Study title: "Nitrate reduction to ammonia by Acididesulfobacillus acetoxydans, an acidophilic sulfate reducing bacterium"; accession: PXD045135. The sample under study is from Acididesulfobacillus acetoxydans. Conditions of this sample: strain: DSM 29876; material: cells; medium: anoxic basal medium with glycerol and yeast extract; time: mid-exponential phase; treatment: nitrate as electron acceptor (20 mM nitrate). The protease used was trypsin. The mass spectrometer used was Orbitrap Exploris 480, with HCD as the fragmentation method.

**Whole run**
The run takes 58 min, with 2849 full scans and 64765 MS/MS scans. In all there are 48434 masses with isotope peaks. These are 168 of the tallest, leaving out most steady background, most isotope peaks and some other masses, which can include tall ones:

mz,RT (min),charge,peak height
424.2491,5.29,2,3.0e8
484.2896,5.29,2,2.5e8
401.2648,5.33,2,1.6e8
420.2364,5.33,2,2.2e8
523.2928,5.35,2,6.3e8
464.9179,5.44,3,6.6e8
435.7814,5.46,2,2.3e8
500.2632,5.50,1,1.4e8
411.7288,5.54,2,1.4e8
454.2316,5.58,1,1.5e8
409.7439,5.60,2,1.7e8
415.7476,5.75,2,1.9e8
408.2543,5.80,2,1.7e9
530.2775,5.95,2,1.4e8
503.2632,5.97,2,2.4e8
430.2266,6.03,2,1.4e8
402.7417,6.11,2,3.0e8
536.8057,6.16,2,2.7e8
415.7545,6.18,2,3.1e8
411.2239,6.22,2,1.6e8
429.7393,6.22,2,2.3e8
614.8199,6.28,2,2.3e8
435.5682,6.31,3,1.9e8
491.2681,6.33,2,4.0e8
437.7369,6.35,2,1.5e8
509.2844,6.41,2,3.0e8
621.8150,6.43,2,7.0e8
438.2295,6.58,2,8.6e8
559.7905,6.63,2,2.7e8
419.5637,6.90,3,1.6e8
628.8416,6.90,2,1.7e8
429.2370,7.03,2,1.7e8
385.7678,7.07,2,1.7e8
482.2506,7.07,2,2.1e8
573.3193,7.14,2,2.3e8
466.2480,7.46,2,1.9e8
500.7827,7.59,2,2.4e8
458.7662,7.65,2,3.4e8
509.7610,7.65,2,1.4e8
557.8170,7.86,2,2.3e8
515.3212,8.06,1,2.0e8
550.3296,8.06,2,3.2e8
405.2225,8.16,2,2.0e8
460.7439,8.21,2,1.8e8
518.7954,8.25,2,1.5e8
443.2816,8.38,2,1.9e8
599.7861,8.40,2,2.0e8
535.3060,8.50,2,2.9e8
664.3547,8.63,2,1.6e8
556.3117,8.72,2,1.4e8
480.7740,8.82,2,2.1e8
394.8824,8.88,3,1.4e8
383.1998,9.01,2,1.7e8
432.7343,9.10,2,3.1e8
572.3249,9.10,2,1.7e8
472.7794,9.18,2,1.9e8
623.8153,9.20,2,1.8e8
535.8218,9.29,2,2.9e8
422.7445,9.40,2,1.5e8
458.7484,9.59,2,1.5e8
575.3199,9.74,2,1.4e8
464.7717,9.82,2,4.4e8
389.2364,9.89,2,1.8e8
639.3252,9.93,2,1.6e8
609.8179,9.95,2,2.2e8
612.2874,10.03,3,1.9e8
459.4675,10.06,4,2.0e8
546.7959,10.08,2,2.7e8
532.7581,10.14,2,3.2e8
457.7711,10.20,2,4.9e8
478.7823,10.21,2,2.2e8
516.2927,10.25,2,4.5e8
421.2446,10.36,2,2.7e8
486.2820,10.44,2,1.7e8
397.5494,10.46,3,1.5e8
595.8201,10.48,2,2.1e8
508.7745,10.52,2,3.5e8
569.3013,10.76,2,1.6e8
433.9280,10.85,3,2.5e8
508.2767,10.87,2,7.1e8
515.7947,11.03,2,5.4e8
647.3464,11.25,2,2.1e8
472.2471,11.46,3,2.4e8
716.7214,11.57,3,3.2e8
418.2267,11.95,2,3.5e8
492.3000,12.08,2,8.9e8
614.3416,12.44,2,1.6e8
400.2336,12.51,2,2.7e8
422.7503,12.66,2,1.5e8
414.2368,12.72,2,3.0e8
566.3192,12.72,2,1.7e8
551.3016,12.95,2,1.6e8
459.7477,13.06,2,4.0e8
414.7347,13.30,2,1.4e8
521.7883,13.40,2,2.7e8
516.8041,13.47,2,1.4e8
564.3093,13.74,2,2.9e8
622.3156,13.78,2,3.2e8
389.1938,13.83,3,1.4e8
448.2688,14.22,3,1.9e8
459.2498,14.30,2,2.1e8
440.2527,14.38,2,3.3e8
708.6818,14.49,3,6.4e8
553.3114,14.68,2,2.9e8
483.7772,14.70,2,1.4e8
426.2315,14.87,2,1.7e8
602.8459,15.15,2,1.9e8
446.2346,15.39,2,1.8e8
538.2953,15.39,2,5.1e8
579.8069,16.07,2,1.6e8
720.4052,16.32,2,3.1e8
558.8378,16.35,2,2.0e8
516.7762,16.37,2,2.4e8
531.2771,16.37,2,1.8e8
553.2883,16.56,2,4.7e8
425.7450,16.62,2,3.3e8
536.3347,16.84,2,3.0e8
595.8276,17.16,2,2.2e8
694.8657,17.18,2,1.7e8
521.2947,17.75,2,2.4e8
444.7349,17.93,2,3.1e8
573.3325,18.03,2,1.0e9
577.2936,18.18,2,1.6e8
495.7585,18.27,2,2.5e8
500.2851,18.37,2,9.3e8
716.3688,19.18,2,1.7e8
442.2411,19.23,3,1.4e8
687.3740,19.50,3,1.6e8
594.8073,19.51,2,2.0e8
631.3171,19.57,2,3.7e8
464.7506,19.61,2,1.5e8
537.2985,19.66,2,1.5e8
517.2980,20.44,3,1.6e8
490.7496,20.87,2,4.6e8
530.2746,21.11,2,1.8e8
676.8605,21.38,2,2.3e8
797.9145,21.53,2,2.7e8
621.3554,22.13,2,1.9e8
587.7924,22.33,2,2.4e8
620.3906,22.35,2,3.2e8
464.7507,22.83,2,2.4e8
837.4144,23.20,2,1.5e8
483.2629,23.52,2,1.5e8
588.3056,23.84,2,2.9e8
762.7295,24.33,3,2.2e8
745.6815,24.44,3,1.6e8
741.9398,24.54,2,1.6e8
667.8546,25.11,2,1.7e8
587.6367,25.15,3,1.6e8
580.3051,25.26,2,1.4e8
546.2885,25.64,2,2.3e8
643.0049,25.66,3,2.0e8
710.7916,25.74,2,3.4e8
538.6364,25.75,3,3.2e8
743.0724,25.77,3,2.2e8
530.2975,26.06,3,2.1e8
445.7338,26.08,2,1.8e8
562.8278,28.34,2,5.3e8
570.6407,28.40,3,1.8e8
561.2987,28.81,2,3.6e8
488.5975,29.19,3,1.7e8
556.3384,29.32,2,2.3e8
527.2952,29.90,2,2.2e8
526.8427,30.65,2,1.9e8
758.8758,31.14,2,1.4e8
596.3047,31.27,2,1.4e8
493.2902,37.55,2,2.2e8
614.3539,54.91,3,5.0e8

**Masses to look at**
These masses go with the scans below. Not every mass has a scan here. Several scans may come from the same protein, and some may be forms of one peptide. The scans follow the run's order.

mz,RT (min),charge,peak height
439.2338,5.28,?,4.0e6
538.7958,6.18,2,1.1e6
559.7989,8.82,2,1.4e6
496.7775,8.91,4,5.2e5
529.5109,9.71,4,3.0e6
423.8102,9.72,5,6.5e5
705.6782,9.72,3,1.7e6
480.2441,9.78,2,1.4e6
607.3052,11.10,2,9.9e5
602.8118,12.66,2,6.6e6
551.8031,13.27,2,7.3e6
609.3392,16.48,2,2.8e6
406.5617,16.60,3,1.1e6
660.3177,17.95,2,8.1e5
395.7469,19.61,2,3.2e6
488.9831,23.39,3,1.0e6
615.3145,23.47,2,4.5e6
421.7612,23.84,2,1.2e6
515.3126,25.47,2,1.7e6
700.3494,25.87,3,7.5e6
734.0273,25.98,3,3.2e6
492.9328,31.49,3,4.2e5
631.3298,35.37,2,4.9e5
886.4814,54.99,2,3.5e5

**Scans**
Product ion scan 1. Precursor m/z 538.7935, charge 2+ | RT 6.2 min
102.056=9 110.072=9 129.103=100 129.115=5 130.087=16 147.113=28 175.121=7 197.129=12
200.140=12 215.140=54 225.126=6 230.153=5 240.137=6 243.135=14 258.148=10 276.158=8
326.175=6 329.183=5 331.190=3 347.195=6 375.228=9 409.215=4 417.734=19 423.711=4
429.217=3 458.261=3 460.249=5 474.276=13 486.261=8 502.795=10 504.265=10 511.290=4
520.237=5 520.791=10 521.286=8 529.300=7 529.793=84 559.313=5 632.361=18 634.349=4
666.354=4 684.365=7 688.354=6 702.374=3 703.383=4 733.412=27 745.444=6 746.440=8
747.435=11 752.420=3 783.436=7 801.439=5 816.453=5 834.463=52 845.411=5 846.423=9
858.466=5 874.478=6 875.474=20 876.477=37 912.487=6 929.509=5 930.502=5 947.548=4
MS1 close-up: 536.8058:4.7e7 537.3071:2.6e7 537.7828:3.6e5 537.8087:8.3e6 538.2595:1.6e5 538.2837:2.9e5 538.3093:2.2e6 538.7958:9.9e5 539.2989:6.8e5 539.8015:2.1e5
Peak labels: 147.113 (y1 +K), 276.158 (y2 +E), 375.228 (y3 +V), 504.265 (y4 +E), 632.361 (y5 +K), 733.412 (y6 +T), 834.463 (y7 +T), 417.734 (y7^2+), 947.548 (y8 +L), 474.276 (y8^2+), 243.135 (b2 +EL), 702.374 (b6), 801.439 (b7 +V), 129.103 (y1-H2O), 130.087 (y1-NH3), 258.148 (y2-H2O), 486.261 (y4-H2O), 816.453 (y7-H2O), 409.215 (y7-NH3^2+), 225.126 (b2-H2O), 326.175 (b3-H2O), 684.365 (b6-H2O), 783.436 (b7-H2O), 102.056 (a1), 215.140 (a2), 529.793 (parent-H2O^2+), 230.153 (int TK), 458.261 (int TKEV)
Peptide call: ELTTKEVEK, probability 90%

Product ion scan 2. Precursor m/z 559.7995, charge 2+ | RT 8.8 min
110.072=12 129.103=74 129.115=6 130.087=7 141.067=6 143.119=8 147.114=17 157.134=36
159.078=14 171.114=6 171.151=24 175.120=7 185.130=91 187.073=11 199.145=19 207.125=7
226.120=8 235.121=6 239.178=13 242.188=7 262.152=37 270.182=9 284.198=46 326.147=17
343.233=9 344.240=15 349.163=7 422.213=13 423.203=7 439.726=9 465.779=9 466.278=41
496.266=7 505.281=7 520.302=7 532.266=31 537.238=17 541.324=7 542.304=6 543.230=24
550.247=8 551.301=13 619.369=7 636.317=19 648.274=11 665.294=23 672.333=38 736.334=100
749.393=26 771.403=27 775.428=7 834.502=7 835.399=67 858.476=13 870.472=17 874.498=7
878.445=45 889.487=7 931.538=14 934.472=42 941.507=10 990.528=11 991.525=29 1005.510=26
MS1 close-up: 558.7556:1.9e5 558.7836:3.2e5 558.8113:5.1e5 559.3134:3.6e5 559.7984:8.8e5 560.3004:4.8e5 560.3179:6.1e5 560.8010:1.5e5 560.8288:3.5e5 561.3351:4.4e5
Peak labels: 147.114 (y1 +K), 422.213 (y3 +M[+15.9949]Q), 537.238 (y4 +D), 665.294 (y5 +Q), 736.334 (y6 +A), 835.399 (y7 +V), 934.472 (y8 +V), 1005.510 (y9 +A), 185.130 (b2 +IA), 284.198 (b3 +V), 129.103 (y1-H2O), 130.087 (y1-NH3), 648.274 (y5-NH3), 672.333 (y6-CH4SO), 771.403 (y7-CH4SO), 870.472 (y8-CH4SO), 941.507 (y9-CH4SO), 157.134 (a2), 270.182 (int AVV)
Peptide call: IAVVAQDM[+15.9949]QK, probability 99%

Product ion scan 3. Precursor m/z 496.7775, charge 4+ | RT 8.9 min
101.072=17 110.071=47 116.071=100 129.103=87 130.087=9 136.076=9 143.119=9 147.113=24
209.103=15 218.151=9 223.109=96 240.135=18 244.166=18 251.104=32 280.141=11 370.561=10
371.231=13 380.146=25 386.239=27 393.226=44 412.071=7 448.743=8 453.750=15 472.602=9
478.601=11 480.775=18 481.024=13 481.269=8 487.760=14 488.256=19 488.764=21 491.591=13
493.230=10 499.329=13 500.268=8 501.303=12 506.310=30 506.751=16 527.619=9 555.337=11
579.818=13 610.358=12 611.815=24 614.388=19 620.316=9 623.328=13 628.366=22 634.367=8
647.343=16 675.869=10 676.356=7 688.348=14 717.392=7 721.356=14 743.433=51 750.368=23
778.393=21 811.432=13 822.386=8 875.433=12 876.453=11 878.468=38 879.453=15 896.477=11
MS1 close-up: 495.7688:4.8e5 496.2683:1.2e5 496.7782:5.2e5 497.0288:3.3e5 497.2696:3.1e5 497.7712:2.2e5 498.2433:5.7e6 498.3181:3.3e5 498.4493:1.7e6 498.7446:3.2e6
Peak labels: 147.113 (y1 +K), 218.151 (y2 +A), 386.239 (y4 +PA), 620.316 (y6 +SM[+15.9949]), 721.356 (y7 +T), 875.433 (y9 +GP), 506.751 (y10^2+ +H), 611.815 (y12^2+ +PL), 675.869 (y13^2+ +K), 209.103 (b2 +HA), 280.141 (b3 +A), 393.226 (b4 +L), 506.310 (b5 +I), 634.367 (b6 +Q), 555.337 (b10^2+), 370.561 (b10^3+), 129.103 (y1-H2O), 130.087 (y1-NH3), 811.432 (y9-CH4SO), 579.818 (y12-CH4SO^2+), 480.775 (parent-CH4SO^4+), 240.135 (int PAA), 101.072 (immonium Q), 110.071 (immonium H), 481.024 (parent-CH4SO^4+ iso1)
Peptide call: HAALIQKPLHGPTSM[+15.9949]PAAK, probability 99%
Probably co-isolated: SYELKEKP/2 at m/z 497.27, with 116.071 (y1), 244.166 (y2), 251.104 (b2), 380.146 (b3), 493.230 (b4), 501.303 (y4), 614.388 (y5), 743.433 (y6), 750.368 (b6), 878.468 (b7)

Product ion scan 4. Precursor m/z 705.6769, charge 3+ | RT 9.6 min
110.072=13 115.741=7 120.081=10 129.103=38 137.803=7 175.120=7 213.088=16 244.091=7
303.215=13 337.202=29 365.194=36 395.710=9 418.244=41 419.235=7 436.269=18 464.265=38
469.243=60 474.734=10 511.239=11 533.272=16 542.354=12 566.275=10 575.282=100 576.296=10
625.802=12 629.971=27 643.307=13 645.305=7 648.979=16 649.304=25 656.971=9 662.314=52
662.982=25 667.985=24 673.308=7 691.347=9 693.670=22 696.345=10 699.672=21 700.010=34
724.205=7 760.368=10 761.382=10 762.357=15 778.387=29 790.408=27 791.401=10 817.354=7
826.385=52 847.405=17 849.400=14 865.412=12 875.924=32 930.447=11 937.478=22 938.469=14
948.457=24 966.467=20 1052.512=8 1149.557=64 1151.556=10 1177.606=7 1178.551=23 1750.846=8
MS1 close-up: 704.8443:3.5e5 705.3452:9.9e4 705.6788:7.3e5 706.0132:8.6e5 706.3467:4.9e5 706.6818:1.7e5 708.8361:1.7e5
Peak labels: 303.215 (y2 +RK), 418.244 (y3 +D), 533.272 (y4 +D), 662.314 (y5 +E), 790.408 (y6 +K), 395.710 (y6^2+), 937.478 (y7 +F), 469.243 (y7^2+), 1052.512 (y8 +D), 1149.557 (y9 +P), 575.282 (y9^2+), 625.802 (y10^2+ +T), 826.385 (y14^2+), 1750.846 (y15 +V), 875.924 (y15^2+), 629.971 (y16^3+ +H), 648.979 (y17^3+ +G), 667.985 (y18^3+ +G), 365.194 (b4), 464.265 (b5 +V), 778.387 (b8 +NEA), 865.412 (b9 +S), 966.467 (b10 +T), 1178.551 (b12 +PD), 849.400 (b16^2+), 129.103 (y1-H2O), 566.275 (y9-H2O^2+), 760.368 (b8-H2O), 847.405 (b9-H2O), 948.457 (b10-H2O), 474.734 (b10-H2O^2+), 337.202 (a4), 436.269 (a5), 938.469 (a10), 699.672 (parent-H2O^3+), 700.010 (parent-NH3^3+), 213.088 (int PD), 110.072 (immonium H), 120.081 (immonium F)
Peptide call: LGGHVNEASTPDFKEDDRK, probability 99%

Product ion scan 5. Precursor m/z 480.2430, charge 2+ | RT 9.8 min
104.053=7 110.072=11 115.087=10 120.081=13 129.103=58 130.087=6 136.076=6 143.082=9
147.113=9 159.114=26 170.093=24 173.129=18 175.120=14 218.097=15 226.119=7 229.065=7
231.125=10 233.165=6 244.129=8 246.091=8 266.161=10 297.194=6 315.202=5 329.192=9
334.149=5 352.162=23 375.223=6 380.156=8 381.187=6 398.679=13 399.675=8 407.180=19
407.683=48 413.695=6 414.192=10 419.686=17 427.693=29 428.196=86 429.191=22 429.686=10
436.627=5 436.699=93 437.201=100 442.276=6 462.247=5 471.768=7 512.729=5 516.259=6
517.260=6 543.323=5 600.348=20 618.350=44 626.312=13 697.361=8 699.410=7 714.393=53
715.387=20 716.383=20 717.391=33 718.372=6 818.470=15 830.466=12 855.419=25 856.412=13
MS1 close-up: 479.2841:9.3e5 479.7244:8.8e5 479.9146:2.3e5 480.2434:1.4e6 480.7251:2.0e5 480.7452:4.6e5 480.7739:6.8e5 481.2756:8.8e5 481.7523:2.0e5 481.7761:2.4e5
Peak labels: 175.120 (y1 +R), 329.192 (y3 +GP), 442.276 (y4 +L), 543.323 (y5 +T), 600.348 (y6 +G), 714.393 (y7 +N), 246.091 (b2 +NM), 697.361 (y7-NH3), 229.065 (b2-NH3), 218.097 (a2), 104.053 (immonium M)
Peptide call: NMNGTLGPR, probability 90%

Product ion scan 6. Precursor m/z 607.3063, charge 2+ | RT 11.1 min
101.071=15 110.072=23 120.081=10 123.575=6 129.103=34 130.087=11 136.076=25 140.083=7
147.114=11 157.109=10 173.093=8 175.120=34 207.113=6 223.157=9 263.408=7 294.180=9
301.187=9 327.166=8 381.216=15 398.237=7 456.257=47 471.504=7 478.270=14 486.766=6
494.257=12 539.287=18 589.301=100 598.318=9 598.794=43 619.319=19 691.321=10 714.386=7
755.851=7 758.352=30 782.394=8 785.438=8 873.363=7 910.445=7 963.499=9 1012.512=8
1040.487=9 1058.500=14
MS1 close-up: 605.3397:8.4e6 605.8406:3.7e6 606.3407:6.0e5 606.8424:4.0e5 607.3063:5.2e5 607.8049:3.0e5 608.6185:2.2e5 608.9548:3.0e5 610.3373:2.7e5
Peak labels: 175.120 (y1 +R), 758.352 (y5), 873.363 (y6 +D), 456.257 (b4), 619.319 (b5 +Y), 782.394 (b6 +Y), 910.445 (b7 +Q), 157.109 (y1-H2O), 1040.487 (y8-NH3), 598.794 (parent-NH3^2+), 101.071 (immonium Q), 136.076 (immonium Y)
Peptide call: RAIDYYQER, probability 99%

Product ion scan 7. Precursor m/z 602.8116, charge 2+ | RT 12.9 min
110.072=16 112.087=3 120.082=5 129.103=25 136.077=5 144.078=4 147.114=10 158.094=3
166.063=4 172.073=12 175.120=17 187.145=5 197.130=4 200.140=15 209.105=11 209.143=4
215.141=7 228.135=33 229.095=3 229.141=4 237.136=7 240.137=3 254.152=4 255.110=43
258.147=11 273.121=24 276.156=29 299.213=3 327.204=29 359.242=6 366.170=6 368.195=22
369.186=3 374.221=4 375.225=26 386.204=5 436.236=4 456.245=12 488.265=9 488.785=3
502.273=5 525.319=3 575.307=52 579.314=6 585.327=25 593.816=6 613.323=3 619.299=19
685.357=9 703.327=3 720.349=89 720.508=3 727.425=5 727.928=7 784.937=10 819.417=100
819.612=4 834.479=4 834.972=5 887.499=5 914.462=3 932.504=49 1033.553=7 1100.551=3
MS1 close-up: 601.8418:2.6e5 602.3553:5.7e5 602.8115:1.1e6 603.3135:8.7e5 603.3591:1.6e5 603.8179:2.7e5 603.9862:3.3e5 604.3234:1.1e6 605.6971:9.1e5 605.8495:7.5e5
Peak labels: 175.120 (y1 +R), 374.221 (y3 +AQ), 488.265 (y4 +N), 619.299 (y5 +M), 720.349 (y6 +T), 819.417 (y7 +V), 932.504 (y8 +I), 1033.553 (y9 +T), 172.073 (b2 +NG), 273.121 (b3 +T), 386.204 (b4 +I), 158.094 (y1-NH3), 703.327 (y6-NH3), 255.110 (b3-H2O), 368.195 (b4-H2O), 144.078 (a2), 187.145 (int TI-CO), 197.130 (int TI-H2O), 215.141 (int TI), 112.087 (immonium R-NH3)
Peptide call: NGTIVTMNAQR, probability 99%

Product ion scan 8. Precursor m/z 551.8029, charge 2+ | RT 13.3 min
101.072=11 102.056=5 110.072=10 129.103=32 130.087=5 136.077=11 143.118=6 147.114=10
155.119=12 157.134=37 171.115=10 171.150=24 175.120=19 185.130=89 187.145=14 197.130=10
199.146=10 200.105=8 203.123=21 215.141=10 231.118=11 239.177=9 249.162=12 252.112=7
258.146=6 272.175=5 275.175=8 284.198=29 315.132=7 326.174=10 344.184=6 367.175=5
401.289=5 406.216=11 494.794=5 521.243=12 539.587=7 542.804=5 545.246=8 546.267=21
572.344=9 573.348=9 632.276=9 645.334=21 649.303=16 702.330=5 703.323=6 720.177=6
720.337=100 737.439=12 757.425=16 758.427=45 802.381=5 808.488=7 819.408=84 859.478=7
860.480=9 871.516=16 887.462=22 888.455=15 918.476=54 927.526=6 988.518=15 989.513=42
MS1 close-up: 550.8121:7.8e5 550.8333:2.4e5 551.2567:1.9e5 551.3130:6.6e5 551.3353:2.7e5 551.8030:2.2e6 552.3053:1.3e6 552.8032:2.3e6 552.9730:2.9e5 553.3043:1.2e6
Relative to scan 2, this peptide measures about 15.99 Da lighter. Recurring here: that scan's b2, b3 and y1. Moved by the same mass: scan 2's y3 to 406.216, y4 to 521.243, y5 to 649.303, y6 to 720.337, y7 to 819.408.
Peak labels: 147.114 (y1 +K), 275.175 (y2 +Q), 406.216 (y3 +M), 521.243 (y4 +D), 649.303 (y5 +Q), 720.337 (y6 +A), 819.408 (y7 +V), 918.476 (y8 +V), 989.513 (y9 +A), 185.130 (b2 +IA), 284.198 (b3 +V), 129.103 (y1-H2O), 130.087 (y1-NH3), 258.146 (y2-NH3), 632.276 (y5-NH3), 702.330 (y6-H2O), 802.381 (y7-NH3), 157.134 (a2), 143.118 (int AV-CO), 171.115 (int AV), 171.150 (int VV-CO), 199.146 (int VV), 200.105 (int AQ), 315.132 (int AQD), 101.072 (immonium Q)
Peptide call: IAVVAQDMQK, probability 99%
Probably co-isolated: ITELVQEGGR/2 at m/z 551.30, with 175.120 (y1), 215.141 (b2), 344.184 (b3), 546.267 (y5), 645.334 (y6), 887.462 (y8), 988.518 (y9)

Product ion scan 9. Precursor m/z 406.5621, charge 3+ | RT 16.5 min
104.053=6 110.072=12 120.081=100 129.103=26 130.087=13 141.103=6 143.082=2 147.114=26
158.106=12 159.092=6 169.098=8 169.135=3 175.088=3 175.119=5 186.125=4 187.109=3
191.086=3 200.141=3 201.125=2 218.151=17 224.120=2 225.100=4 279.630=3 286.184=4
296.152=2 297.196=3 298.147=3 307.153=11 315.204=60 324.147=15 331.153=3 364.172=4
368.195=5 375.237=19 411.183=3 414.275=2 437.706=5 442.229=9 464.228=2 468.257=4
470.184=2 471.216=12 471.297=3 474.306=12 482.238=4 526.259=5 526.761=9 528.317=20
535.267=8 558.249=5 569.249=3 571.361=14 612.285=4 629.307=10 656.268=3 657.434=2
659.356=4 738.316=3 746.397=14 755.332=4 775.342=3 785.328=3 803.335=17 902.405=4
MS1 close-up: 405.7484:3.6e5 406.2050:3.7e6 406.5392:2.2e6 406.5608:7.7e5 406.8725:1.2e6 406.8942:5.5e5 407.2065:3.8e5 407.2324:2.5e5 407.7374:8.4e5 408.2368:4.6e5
Peak labels: 175.119 (y1 +R), 375.237 (y3 +SL), 474.306 (y4 +V), 571.361 (y5 +P), 286.184 (y5^2+), 368.195 (b4-H2O), 482.238 (b5-H2O), 629.307 (b6-H2O), 364.172 (b7-NH3^2+), 120.081 (immonium F)
Peptide call: EAGKNFPVSLR, probability 90%

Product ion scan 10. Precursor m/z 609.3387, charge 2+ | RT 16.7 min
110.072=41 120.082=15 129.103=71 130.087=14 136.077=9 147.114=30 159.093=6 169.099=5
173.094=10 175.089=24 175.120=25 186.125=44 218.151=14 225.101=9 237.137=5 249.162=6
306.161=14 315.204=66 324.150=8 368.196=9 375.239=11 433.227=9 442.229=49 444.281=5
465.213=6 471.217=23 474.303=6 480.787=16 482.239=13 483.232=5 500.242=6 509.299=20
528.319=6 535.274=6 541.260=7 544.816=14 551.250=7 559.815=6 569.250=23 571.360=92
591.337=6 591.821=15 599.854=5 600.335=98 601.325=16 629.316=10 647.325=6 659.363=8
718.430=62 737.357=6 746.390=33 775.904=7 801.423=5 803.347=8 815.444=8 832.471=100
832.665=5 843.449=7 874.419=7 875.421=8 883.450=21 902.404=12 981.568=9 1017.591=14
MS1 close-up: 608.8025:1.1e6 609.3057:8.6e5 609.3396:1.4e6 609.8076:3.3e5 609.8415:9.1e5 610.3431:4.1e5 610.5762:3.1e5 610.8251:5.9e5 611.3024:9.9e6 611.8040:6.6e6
The same neutral mass as scan 9, at another charge and at about the same time. Shared peaks include scan 9's y1, y3, y4 and y5.
Peak labels: 175.120 (y1 +R), 375.239 (y3 +SL), 474.303 (y4 +V), 571.360 (y5 +P), 718.430 (y6 +F), 832.471 (y7 +N), 480.787 (y8^2+ +K), 1017.591 (y9 +G), 509.299 (y9^2+), 544.816 (y10^2+ +A), 500.242 (b5), 647.325 (b6 +F), 843.449 (b8 +PV), 815.444 (y7-NH3), 368.196 (b4-H2O), 482.239 (b5-H2O), 629.316 (b6-H2O), 173.094 (a2), 600.335 (parent-H2O^2+), 186.125 (int GK), 120.082 (immonium F)
Peptide call: EAGKNFPVSLR, probability 99%

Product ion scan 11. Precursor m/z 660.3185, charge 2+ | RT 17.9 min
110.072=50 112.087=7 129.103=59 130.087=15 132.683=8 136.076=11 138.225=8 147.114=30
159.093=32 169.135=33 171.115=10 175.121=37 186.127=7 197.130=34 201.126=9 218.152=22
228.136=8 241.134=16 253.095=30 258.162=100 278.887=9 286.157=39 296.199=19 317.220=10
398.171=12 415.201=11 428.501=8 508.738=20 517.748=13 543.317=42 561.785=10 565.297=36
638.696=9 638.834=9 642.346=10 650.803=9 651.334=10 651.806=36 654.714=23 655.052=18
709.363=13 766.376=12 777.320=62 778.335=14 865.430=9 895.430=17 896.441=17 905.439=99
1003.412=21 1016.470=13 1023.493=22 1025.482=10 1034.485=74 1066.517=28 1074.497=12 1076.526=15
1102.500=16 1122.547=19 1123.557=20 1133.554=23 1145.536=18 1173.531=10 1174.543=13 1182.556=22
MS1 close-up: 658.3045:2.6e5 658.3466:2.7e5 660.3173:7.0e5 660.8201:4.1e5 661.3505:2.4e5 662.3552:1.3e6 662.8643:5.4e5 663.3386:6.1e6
Peak labels: no ion series assigned
Peptide call: unidentified

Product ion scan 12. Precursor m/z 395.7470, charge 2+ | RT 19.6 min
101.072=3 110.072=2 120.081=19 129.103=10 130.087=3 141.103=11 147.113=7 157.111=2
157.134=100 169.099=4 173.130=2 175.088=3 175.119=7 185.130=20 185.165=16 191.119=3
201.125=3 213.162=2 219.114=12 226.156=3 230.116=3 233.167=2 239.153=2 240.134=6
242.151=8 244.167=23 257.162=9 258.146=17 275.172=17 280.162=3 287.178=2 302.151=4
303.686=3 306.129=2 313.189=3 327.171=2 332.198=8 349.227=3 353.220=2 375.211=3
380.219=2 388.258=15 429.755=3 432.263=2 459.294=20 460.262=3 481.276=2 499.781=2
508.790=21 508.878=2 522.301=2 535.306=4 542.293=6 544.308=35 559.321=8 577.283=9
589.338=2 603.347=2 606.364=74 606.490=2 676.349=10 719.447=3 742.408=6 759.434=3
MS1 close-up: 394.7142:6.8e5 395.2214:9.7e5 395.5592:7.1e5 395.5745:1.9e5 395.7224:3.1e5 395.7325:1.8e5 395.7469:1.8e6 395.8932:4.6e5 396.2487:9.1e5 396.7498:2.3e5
Peak labels: 147.113 (y1 +K), 275.172 (y2 +Q), 459.294 (y4 +LA), 606.364 (y5 +F), 303.686 (y5^2+), 719.447 (y6 +L), 185.130 (b2 +AL), 332.198 (b3 +F), 129.103 (y1-H2O), 130.087 (y1-NH3), 257.162 (y2-H2O), 258.146 (y2-NH3), 589.338 (y5-NH3), 157.134 (a2), 313.189 (int LAQ), 101.072 (immonium Q), 120.081 (immonium F)
Peptide call: ALFLAQK, probability 95%

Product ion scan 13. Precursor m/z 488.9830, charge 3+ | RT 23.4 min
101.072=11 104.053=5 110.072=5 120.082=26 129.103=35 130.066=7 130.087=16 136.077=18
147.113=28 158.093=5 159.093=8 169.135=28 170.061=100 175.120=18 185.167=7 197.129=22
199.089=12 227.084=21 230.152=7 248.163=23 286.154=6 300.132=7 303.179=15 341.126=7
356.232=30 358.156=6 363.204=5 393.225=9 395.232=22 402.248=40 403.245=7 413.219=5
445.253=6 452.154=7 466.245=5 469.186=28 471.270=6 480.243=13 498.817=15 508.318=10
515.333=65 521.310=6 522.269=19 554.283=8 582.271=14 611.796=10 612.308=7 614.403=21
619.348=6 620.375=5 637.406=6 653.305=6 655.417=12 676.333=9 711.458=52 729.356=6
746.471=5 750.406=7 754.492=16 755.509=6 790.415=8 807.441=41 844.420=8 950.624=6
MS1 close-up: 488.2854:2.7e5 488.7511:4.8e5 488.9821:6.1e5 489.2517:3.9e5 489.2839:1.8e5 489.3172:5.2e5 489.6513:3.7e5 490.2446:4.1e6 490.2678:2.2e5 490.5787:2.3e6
Peak labels: 175.120 (y1 +R), 303.179 (y3 +AG), 402.248 (y4 +V), 515.333 (y5 +I), 614.403 (y6 +V), 711.458 (y7 +P), 356.232 (y7^2+), 498.817 (y10^2+ +VSV), 655.417 (b6), 754.492 (b7 +V), 158.093 (y1-NH3), 286.154 (y3-NH3), 637.406 (b6-H2O), 101.072 (immonium Q)
Peptide call: LKQVVSVPVIVAGR, probability 99%

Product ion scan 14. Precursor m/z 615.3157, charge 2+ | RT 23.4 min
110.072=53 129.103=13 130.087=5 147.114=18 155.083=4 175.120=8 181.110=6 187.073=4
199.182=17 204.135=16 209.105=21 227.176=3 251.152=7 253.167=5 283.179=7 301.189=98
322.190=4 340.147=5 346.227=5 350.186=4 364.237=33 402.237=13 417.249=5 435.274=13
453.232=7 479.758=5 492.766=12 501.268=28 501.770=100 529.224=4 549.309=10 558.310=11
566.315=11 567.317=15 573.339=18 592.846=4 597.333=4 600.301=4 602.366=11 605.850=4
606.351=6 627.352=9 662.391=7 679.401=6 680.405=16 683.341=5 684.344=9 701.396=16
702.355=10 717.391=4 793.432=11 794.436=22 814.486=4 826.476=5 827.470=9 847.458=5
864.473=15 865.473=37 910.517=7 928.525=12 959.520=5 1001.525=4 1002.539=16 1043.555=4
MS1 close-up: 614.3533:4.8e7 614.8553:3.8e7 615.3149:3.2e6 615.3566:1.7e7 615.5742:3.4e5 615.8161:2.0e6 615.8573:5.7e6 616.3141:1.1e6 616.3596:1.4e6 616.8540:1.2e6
Peak labels: 175.120 (y1 +R), 417.249 (y3 +LE), 573.339 (y5 +GV), 701.396 (y6 +Q), 814.486 (y7 +L), 928.525 (y8 +N), 1043.555 (y9 +D), 187.073 (b2 +DA), 529.224 (b5 +DNL), 910.517 (y8-H2O)
Peptide call: DADNLQGVLER, probability 90%
Probably co-isolated: LLHAMIFTPGK/2 at m/z 614.35, with 147.114 (y1), 204.135 (y2), 227.176 (b2), 301.189 (y3), 364.237 (b3), 402.237 (y4), 435.274 (b4), 549.309 (y5), 566.315 (b5), 662.391 (y6), 679.401 (b6), 793.432 (y7), 864.473 (y8), 1001.525 (y9)

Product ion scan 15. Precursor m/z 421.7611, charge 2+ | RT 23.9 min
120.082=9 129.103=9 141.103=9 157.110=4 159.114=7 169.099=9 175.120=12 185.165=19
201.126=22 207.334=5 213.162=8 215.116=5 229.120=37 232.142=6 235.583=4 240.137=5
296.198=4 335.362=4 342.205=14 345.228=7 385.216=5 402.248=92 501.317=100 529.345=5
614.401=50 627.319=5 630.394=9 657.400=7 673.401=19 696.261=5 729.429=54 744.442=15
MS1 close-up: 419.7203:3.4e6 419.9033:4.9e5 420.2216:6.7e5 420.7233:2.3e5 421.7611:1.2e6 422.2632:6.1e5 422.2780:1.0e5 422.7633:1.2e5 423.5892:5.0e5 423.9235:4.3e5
Peak labels: 175.120 (y1 +R), 232.142 (y2 +G), 345.228 (y3 +I), 402.248 (y4 +G), 501.317 (y5 +V), 614.401 (y6 +I), 729.429 (y7 +D), 229.120 (b2 +LD), 342.205 (b3 +I), 157.110 (y1-H2O), 215.116 (y2-NH3), 201.126 (a2), 185.165 (int IV-CO), 213.162 (int IV)
Peptide call: LDIVGIGR, probability 99%

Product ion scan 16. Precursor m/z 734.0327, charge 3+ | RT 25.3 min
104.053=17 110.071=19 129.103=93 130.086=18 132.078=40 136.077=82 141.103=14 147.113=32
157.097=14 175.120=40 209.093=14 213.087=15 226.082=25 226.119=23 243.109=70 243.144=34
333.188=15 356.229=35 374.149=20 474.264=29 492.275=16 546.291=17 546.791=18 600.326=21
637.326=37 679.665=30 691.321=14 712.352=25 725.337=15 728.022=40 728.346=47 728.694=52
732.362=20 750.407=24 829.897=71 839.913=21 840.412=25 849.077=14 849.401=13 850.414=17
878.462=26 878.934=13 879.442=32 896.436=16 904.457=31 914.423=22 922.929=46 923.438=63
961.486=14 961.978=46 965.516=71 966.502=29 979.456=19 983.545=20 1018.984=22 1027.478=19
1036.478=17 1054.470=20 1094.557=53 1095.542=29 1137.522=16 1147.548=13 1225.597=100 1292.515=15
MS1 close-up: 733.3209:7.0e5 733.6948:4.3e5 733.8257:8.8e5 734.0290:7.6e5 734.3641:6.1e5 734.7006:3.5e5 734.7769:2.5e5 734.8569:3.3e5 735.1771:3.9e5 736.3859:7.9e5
Peak labels: 175.120 (y1 +R), 333.188 (y3 +SA), 1054.470 (y10), 829.897 (y16^2+), 922.929 (y17^2+ +W), 979.456 (y18^2+ +I), 243.144 (b2 +NK), 356.229 (b3 +I), 850.414 (y8-H2O), 1036.478 (y10-H2O), 914.423 (y17-NH3^2+), 226.119 (b2-NH3), 728.022 (parent-H2O^3+), 728.346 (parent-NH3^3+), 110.071 (immonium H), 136.077 (immonium Y), 923.438 (y17^2+ iso1)
Peptide call: NKIWPLEAGHDAGSLYDSAR, probability 90%

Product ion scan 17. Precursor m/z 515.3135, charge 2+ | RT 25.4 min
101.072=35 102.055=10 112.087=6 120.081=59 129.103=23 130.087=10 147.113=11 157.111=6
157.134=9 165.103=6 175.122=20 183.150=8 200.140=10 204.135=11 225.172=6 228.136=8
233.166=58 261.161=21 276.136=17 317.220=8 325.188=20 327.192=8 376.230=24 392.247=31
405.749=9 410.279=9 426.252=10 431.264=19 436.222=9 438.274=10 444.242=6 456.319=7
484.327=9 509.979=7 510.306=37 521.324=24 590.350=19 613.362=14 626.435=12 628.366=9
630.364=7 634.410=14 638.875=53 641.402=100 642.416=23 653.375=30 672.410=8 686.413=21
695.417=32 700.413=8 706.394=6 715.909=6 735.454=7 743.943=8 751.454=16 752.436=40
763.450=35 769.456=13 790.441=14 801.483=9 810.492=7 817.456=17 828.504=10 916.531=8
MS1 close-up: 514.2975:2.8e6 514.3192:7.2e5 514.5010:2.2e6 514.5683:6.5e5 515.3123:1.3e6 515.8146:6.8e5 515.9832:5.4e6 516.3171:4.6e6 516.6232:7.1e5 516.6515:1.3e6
Peak labels: 147.113 (y1 +K), 204.135 (y2 +G), 317.220 (y3 +I), 431.264 (y4 +N), 641.402 (y6 +PI), 769.456 (y7 +Q), 916.531 (y8 +F), 261.161 (b2 +LF), 129.103 (y1-H2O), 130.087 (y1-NH3), 752.436 (y7-NH3), 233.166 (a2), 325.188 (int PIN), 438.274 (int PINI), 101.072 (immonium Q), 120.081 (immonium F)
Peptide call: LFQPINIGK, probability 99%

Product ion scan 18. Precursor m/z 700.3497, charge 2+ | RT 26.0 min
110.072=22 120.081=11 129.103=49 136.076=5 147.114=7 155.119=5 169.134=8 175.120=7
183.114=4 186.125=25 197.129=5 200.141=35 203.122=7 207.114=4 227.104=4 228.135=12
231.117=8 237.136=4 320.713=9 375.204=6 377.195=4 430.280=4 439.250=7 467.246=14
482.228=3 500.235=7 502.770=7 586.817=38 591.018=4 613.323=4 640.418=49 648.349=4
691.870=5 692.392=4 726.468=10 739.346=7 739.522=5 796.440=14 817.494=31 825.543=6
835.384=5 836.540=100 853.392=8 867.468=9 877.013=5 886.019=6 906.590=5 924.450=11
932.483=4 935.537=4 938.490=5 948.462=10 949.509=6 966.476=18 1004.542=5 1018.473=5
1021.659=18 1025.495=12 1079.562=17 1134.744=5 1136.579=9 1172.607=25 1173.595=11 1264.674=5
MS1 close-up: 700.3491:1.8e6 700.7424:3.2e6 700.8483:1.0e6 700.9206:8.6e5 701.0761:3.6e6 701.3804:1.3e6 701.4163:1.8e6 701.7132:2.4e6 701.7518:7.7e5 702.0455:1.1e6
Peak labels: 147.114 (y1 +K), 924.450 (y9), 1025.495 (y10 +T), 228.135 (b2 +NL), 375.204 (b3 +F), 129.103 (y1-H2O), 200.141 (a2), 120.081 (immonium F), 136.076 (immonium Y)
Peptide call: NLFTGQGGDYLSK, probability 90%
Probably co-isolated: VMVHPDSSLIGKPVPIAALR/3 at m/z 700.74, with 175.120 (y1), 231.117 (b2), 430.280 (y4), 467.246 (b4), 640.418 (y6), 836.540 (y8), 853.392 (b8), 966.476 (b9), 1021.659 (y10), 1079.562 (b10), 1134.744 (y11), 1136.579 (b11), 1264.674 (b12)

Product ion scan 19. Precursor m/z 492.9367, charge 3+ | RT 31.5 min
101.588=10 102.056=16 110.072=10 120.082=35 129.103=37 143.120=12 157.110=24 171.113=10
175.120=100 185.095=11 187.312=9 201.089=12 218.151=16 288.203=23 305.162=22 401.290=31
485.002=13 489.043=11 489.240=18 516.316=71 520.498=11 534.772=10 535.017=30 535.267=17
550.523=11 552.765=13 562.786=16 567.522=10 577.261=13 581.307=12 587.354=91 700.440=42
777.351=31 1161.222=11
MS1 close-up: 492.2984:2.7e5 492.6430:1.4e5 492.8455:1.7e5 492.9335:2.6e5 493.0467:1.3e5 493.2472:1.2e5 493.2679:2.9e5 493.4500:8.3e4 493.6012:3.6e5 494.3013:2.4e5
Peak labels: 175.120 (y1 +R), 288.203 (y2 +I), 401.290 (y3 +L), 516.316 (y4 +D), 587.354 (y5 +A), 700.440 (y6 +L), 577.261 (b5), 777.351 (b7 +AE), 157.110 (y1-H2O), 201.089 (int AE), 102.056 (immonium E)
Peptide call: SKTEMAELADLIR, probability 90%

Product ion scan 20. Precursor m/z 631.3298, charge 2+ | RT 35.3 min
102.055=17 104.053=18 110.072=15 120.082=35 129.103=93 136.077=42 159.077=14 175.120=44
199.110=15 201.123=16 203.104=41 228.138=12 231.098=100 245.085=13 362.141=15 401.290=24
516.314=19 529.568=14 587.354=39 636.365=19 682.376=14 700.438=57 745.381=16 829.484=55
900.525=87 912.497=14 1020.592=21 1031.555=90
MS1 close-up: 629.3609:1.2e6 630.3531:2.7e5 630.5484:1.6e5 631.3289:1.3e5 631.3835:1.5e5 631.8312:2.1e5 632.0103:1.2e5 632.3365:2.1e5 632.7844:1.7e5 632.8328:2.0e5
Against scan 19, the neutral mass is about 215.14 Da lighter. Recurring here: scan 19's y1, y3, y4, y5 and y6.
Peak labels: 175.120 (y1 +R), 401.290 (y3 +LI), 516.314 (y4 +D), 587.354 (y5 +A), 700.438 (y6 +L), 829.484 (y7 +E), 900.525 (y8 +A), 1031.555 (y9 +M), 231.098 (b2 +TE), 362.141 (b3 +M), 203.104 (a2), 102.055 (immonium E), 104.053 (immonium M)
Peptide call: TEMAELADLIR, probability 99%

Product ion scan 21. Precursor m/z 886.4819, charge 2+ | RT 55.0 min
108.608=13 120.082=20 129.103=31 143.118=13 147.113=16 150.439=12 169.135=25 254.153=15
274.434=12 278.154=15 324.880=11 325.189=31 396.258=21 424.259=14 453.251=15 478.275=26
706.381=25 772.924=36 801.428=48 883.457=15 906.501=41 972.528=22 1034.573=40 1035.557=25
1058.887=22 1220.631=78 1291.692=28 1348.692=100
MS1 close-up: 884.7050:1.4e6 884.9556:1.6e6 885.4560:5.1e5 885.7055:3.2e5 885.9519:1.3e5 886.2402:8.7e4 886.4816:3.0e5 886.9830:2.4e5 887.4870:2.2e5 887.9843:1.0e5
Peak labels: 147.113 (y1 +K), 278.154 (y2 +M), 478.275 (y4 +SI), 706.381 (y6 +LD), 906.501 (y8 +SI), 1034.573 (y9 +Q), 1220.631 (y10 +W), 1291.692 (y11 +A), 1348.692 (y12 +G), 772.924 (y14^2+ +PV), 801.428 (y15^2+ +G), 325.189 (b4), 424.259 (b5 +V), 129.103 (y1-H2O), 143.118 (a2), 254.153 (int GPV)
Peptide call: VAGPVGAWQSILDSIMK, probability 99%

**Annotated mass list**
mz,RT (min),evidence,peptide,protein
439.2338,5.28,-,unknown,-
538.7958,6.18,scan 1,ELTTKEVEK,NADH oxidase (A0A8S0VW01)
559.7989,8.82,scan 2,IAVVAQDM[+15.9949]QK,NADH oxidase (A0A8S0VW01)
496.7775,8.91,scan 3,HAALIQKPLHGPTSM[+15.9949]PAAK,5-methylthioadenosine/S-adenosylhomocysteine deaminase (A0A8S0Y4I4)
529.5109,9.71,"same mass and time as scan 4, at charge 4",LGGHVNEASTPDFKEDDRK,NADH oxidase (A0A8S0VW01)
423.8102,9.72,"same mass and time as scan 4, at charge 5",LGGHVNEASTPDFKEDDRK,NADH oxidase (A0A8S0VW01)
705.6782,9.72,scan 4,LGGHVNEASTPDFKEDDRK,NADH oxidase (A0A8S0VW01)
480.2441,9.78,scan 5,NMNGTLGPR,Putative pre-16S rRNA nuclease (A0A8S0WNZ8)
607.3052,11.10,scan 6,RAIDYYQER,NADH oxidase (A0A8S0VW01)
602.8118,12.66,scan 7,NGTIVTMNAQR,5-methylthioadenosine/S-adenosylhomocysteine deaminase (A0A8S0Y4I4)
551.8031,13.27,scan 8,IAVVAQDMQK,NADH oxidase (A0A8S0VW01)
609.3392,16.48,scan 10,EAGKNFPVSLR,NADH oxidase (A0A8S0VW01)
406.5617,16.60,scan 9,EAGKNFPVSLR,NADH oxidase (A0A8S0VW01)
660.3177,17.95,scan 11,unknown,-
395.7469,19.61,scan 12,ALFLAQK,NADH oxidase (A0A8S0VW01)
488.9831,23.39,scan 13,LKQVVSVPVIVAGR,NADH oxidase (A0A8S0VW01)
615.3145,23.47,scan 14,DADNLQGVLER,ABC transporter (A0A8S0Y1X5)
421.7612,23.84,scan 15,LDIVGIGR,NADH oxidase (A0A8S0VW01)
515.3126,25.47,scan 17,LFQPINIGK,NADH oxidase (A0A8S0VW01)
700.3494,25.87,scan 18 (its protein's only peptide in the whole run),NLFTGQGGDYLSK,DUF2922 domain-containing protein (A0A8S0Y4R5) (rests on one peptide)
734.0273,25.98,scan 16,NKIWPLEAGHDAGSLYDSAR,5-methylthioadenosine/S-adenosylhomocysteine deaminase (A0A8S0Y4I4)
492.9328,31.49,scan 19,SKTEMAELADLIR,Putative pre-16S rRNA nuclease (A0A8S0WNZ8)
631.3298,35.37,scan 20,TEMAELADLIR,Putative pre-16S rRNA nuclease (A0A8S0WNZ8)
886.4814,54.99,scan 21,VAGPVGAWQSILDSIMK,Flagellar hook-length control protein signature (A0A8S0Y4H3)

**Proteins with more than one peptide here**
- Scans 1, 2, 4, 6, 8, 9, 10, 12, 13, 15 and 17: 9 peptides of NADH oxidase (DEACI_0915, A0A8S0VW01). These scans cover residues 4-12, 39-47, 141-149, 216-226, 302-315, 331-338, 435-453, 539-545 and 597-606 of its 665 residues.
- Scans 3, 7 and 16: 3 peptides of 5-methylthioadenosine/S-adenosylhomocysteine deaminase (DEACI_0277, A0A8S0Y4I4). These scans cover residues 7-17, 84-103 and 322-340 of its 443 residues.
- Scans 5, 19 and 20: 3 peptides of Putative pre-16S rRNA nuclease (DEACI_1496, A0A8S0WNZ8). These scans cover residues 37-49 and 63-71 of its 138 residues.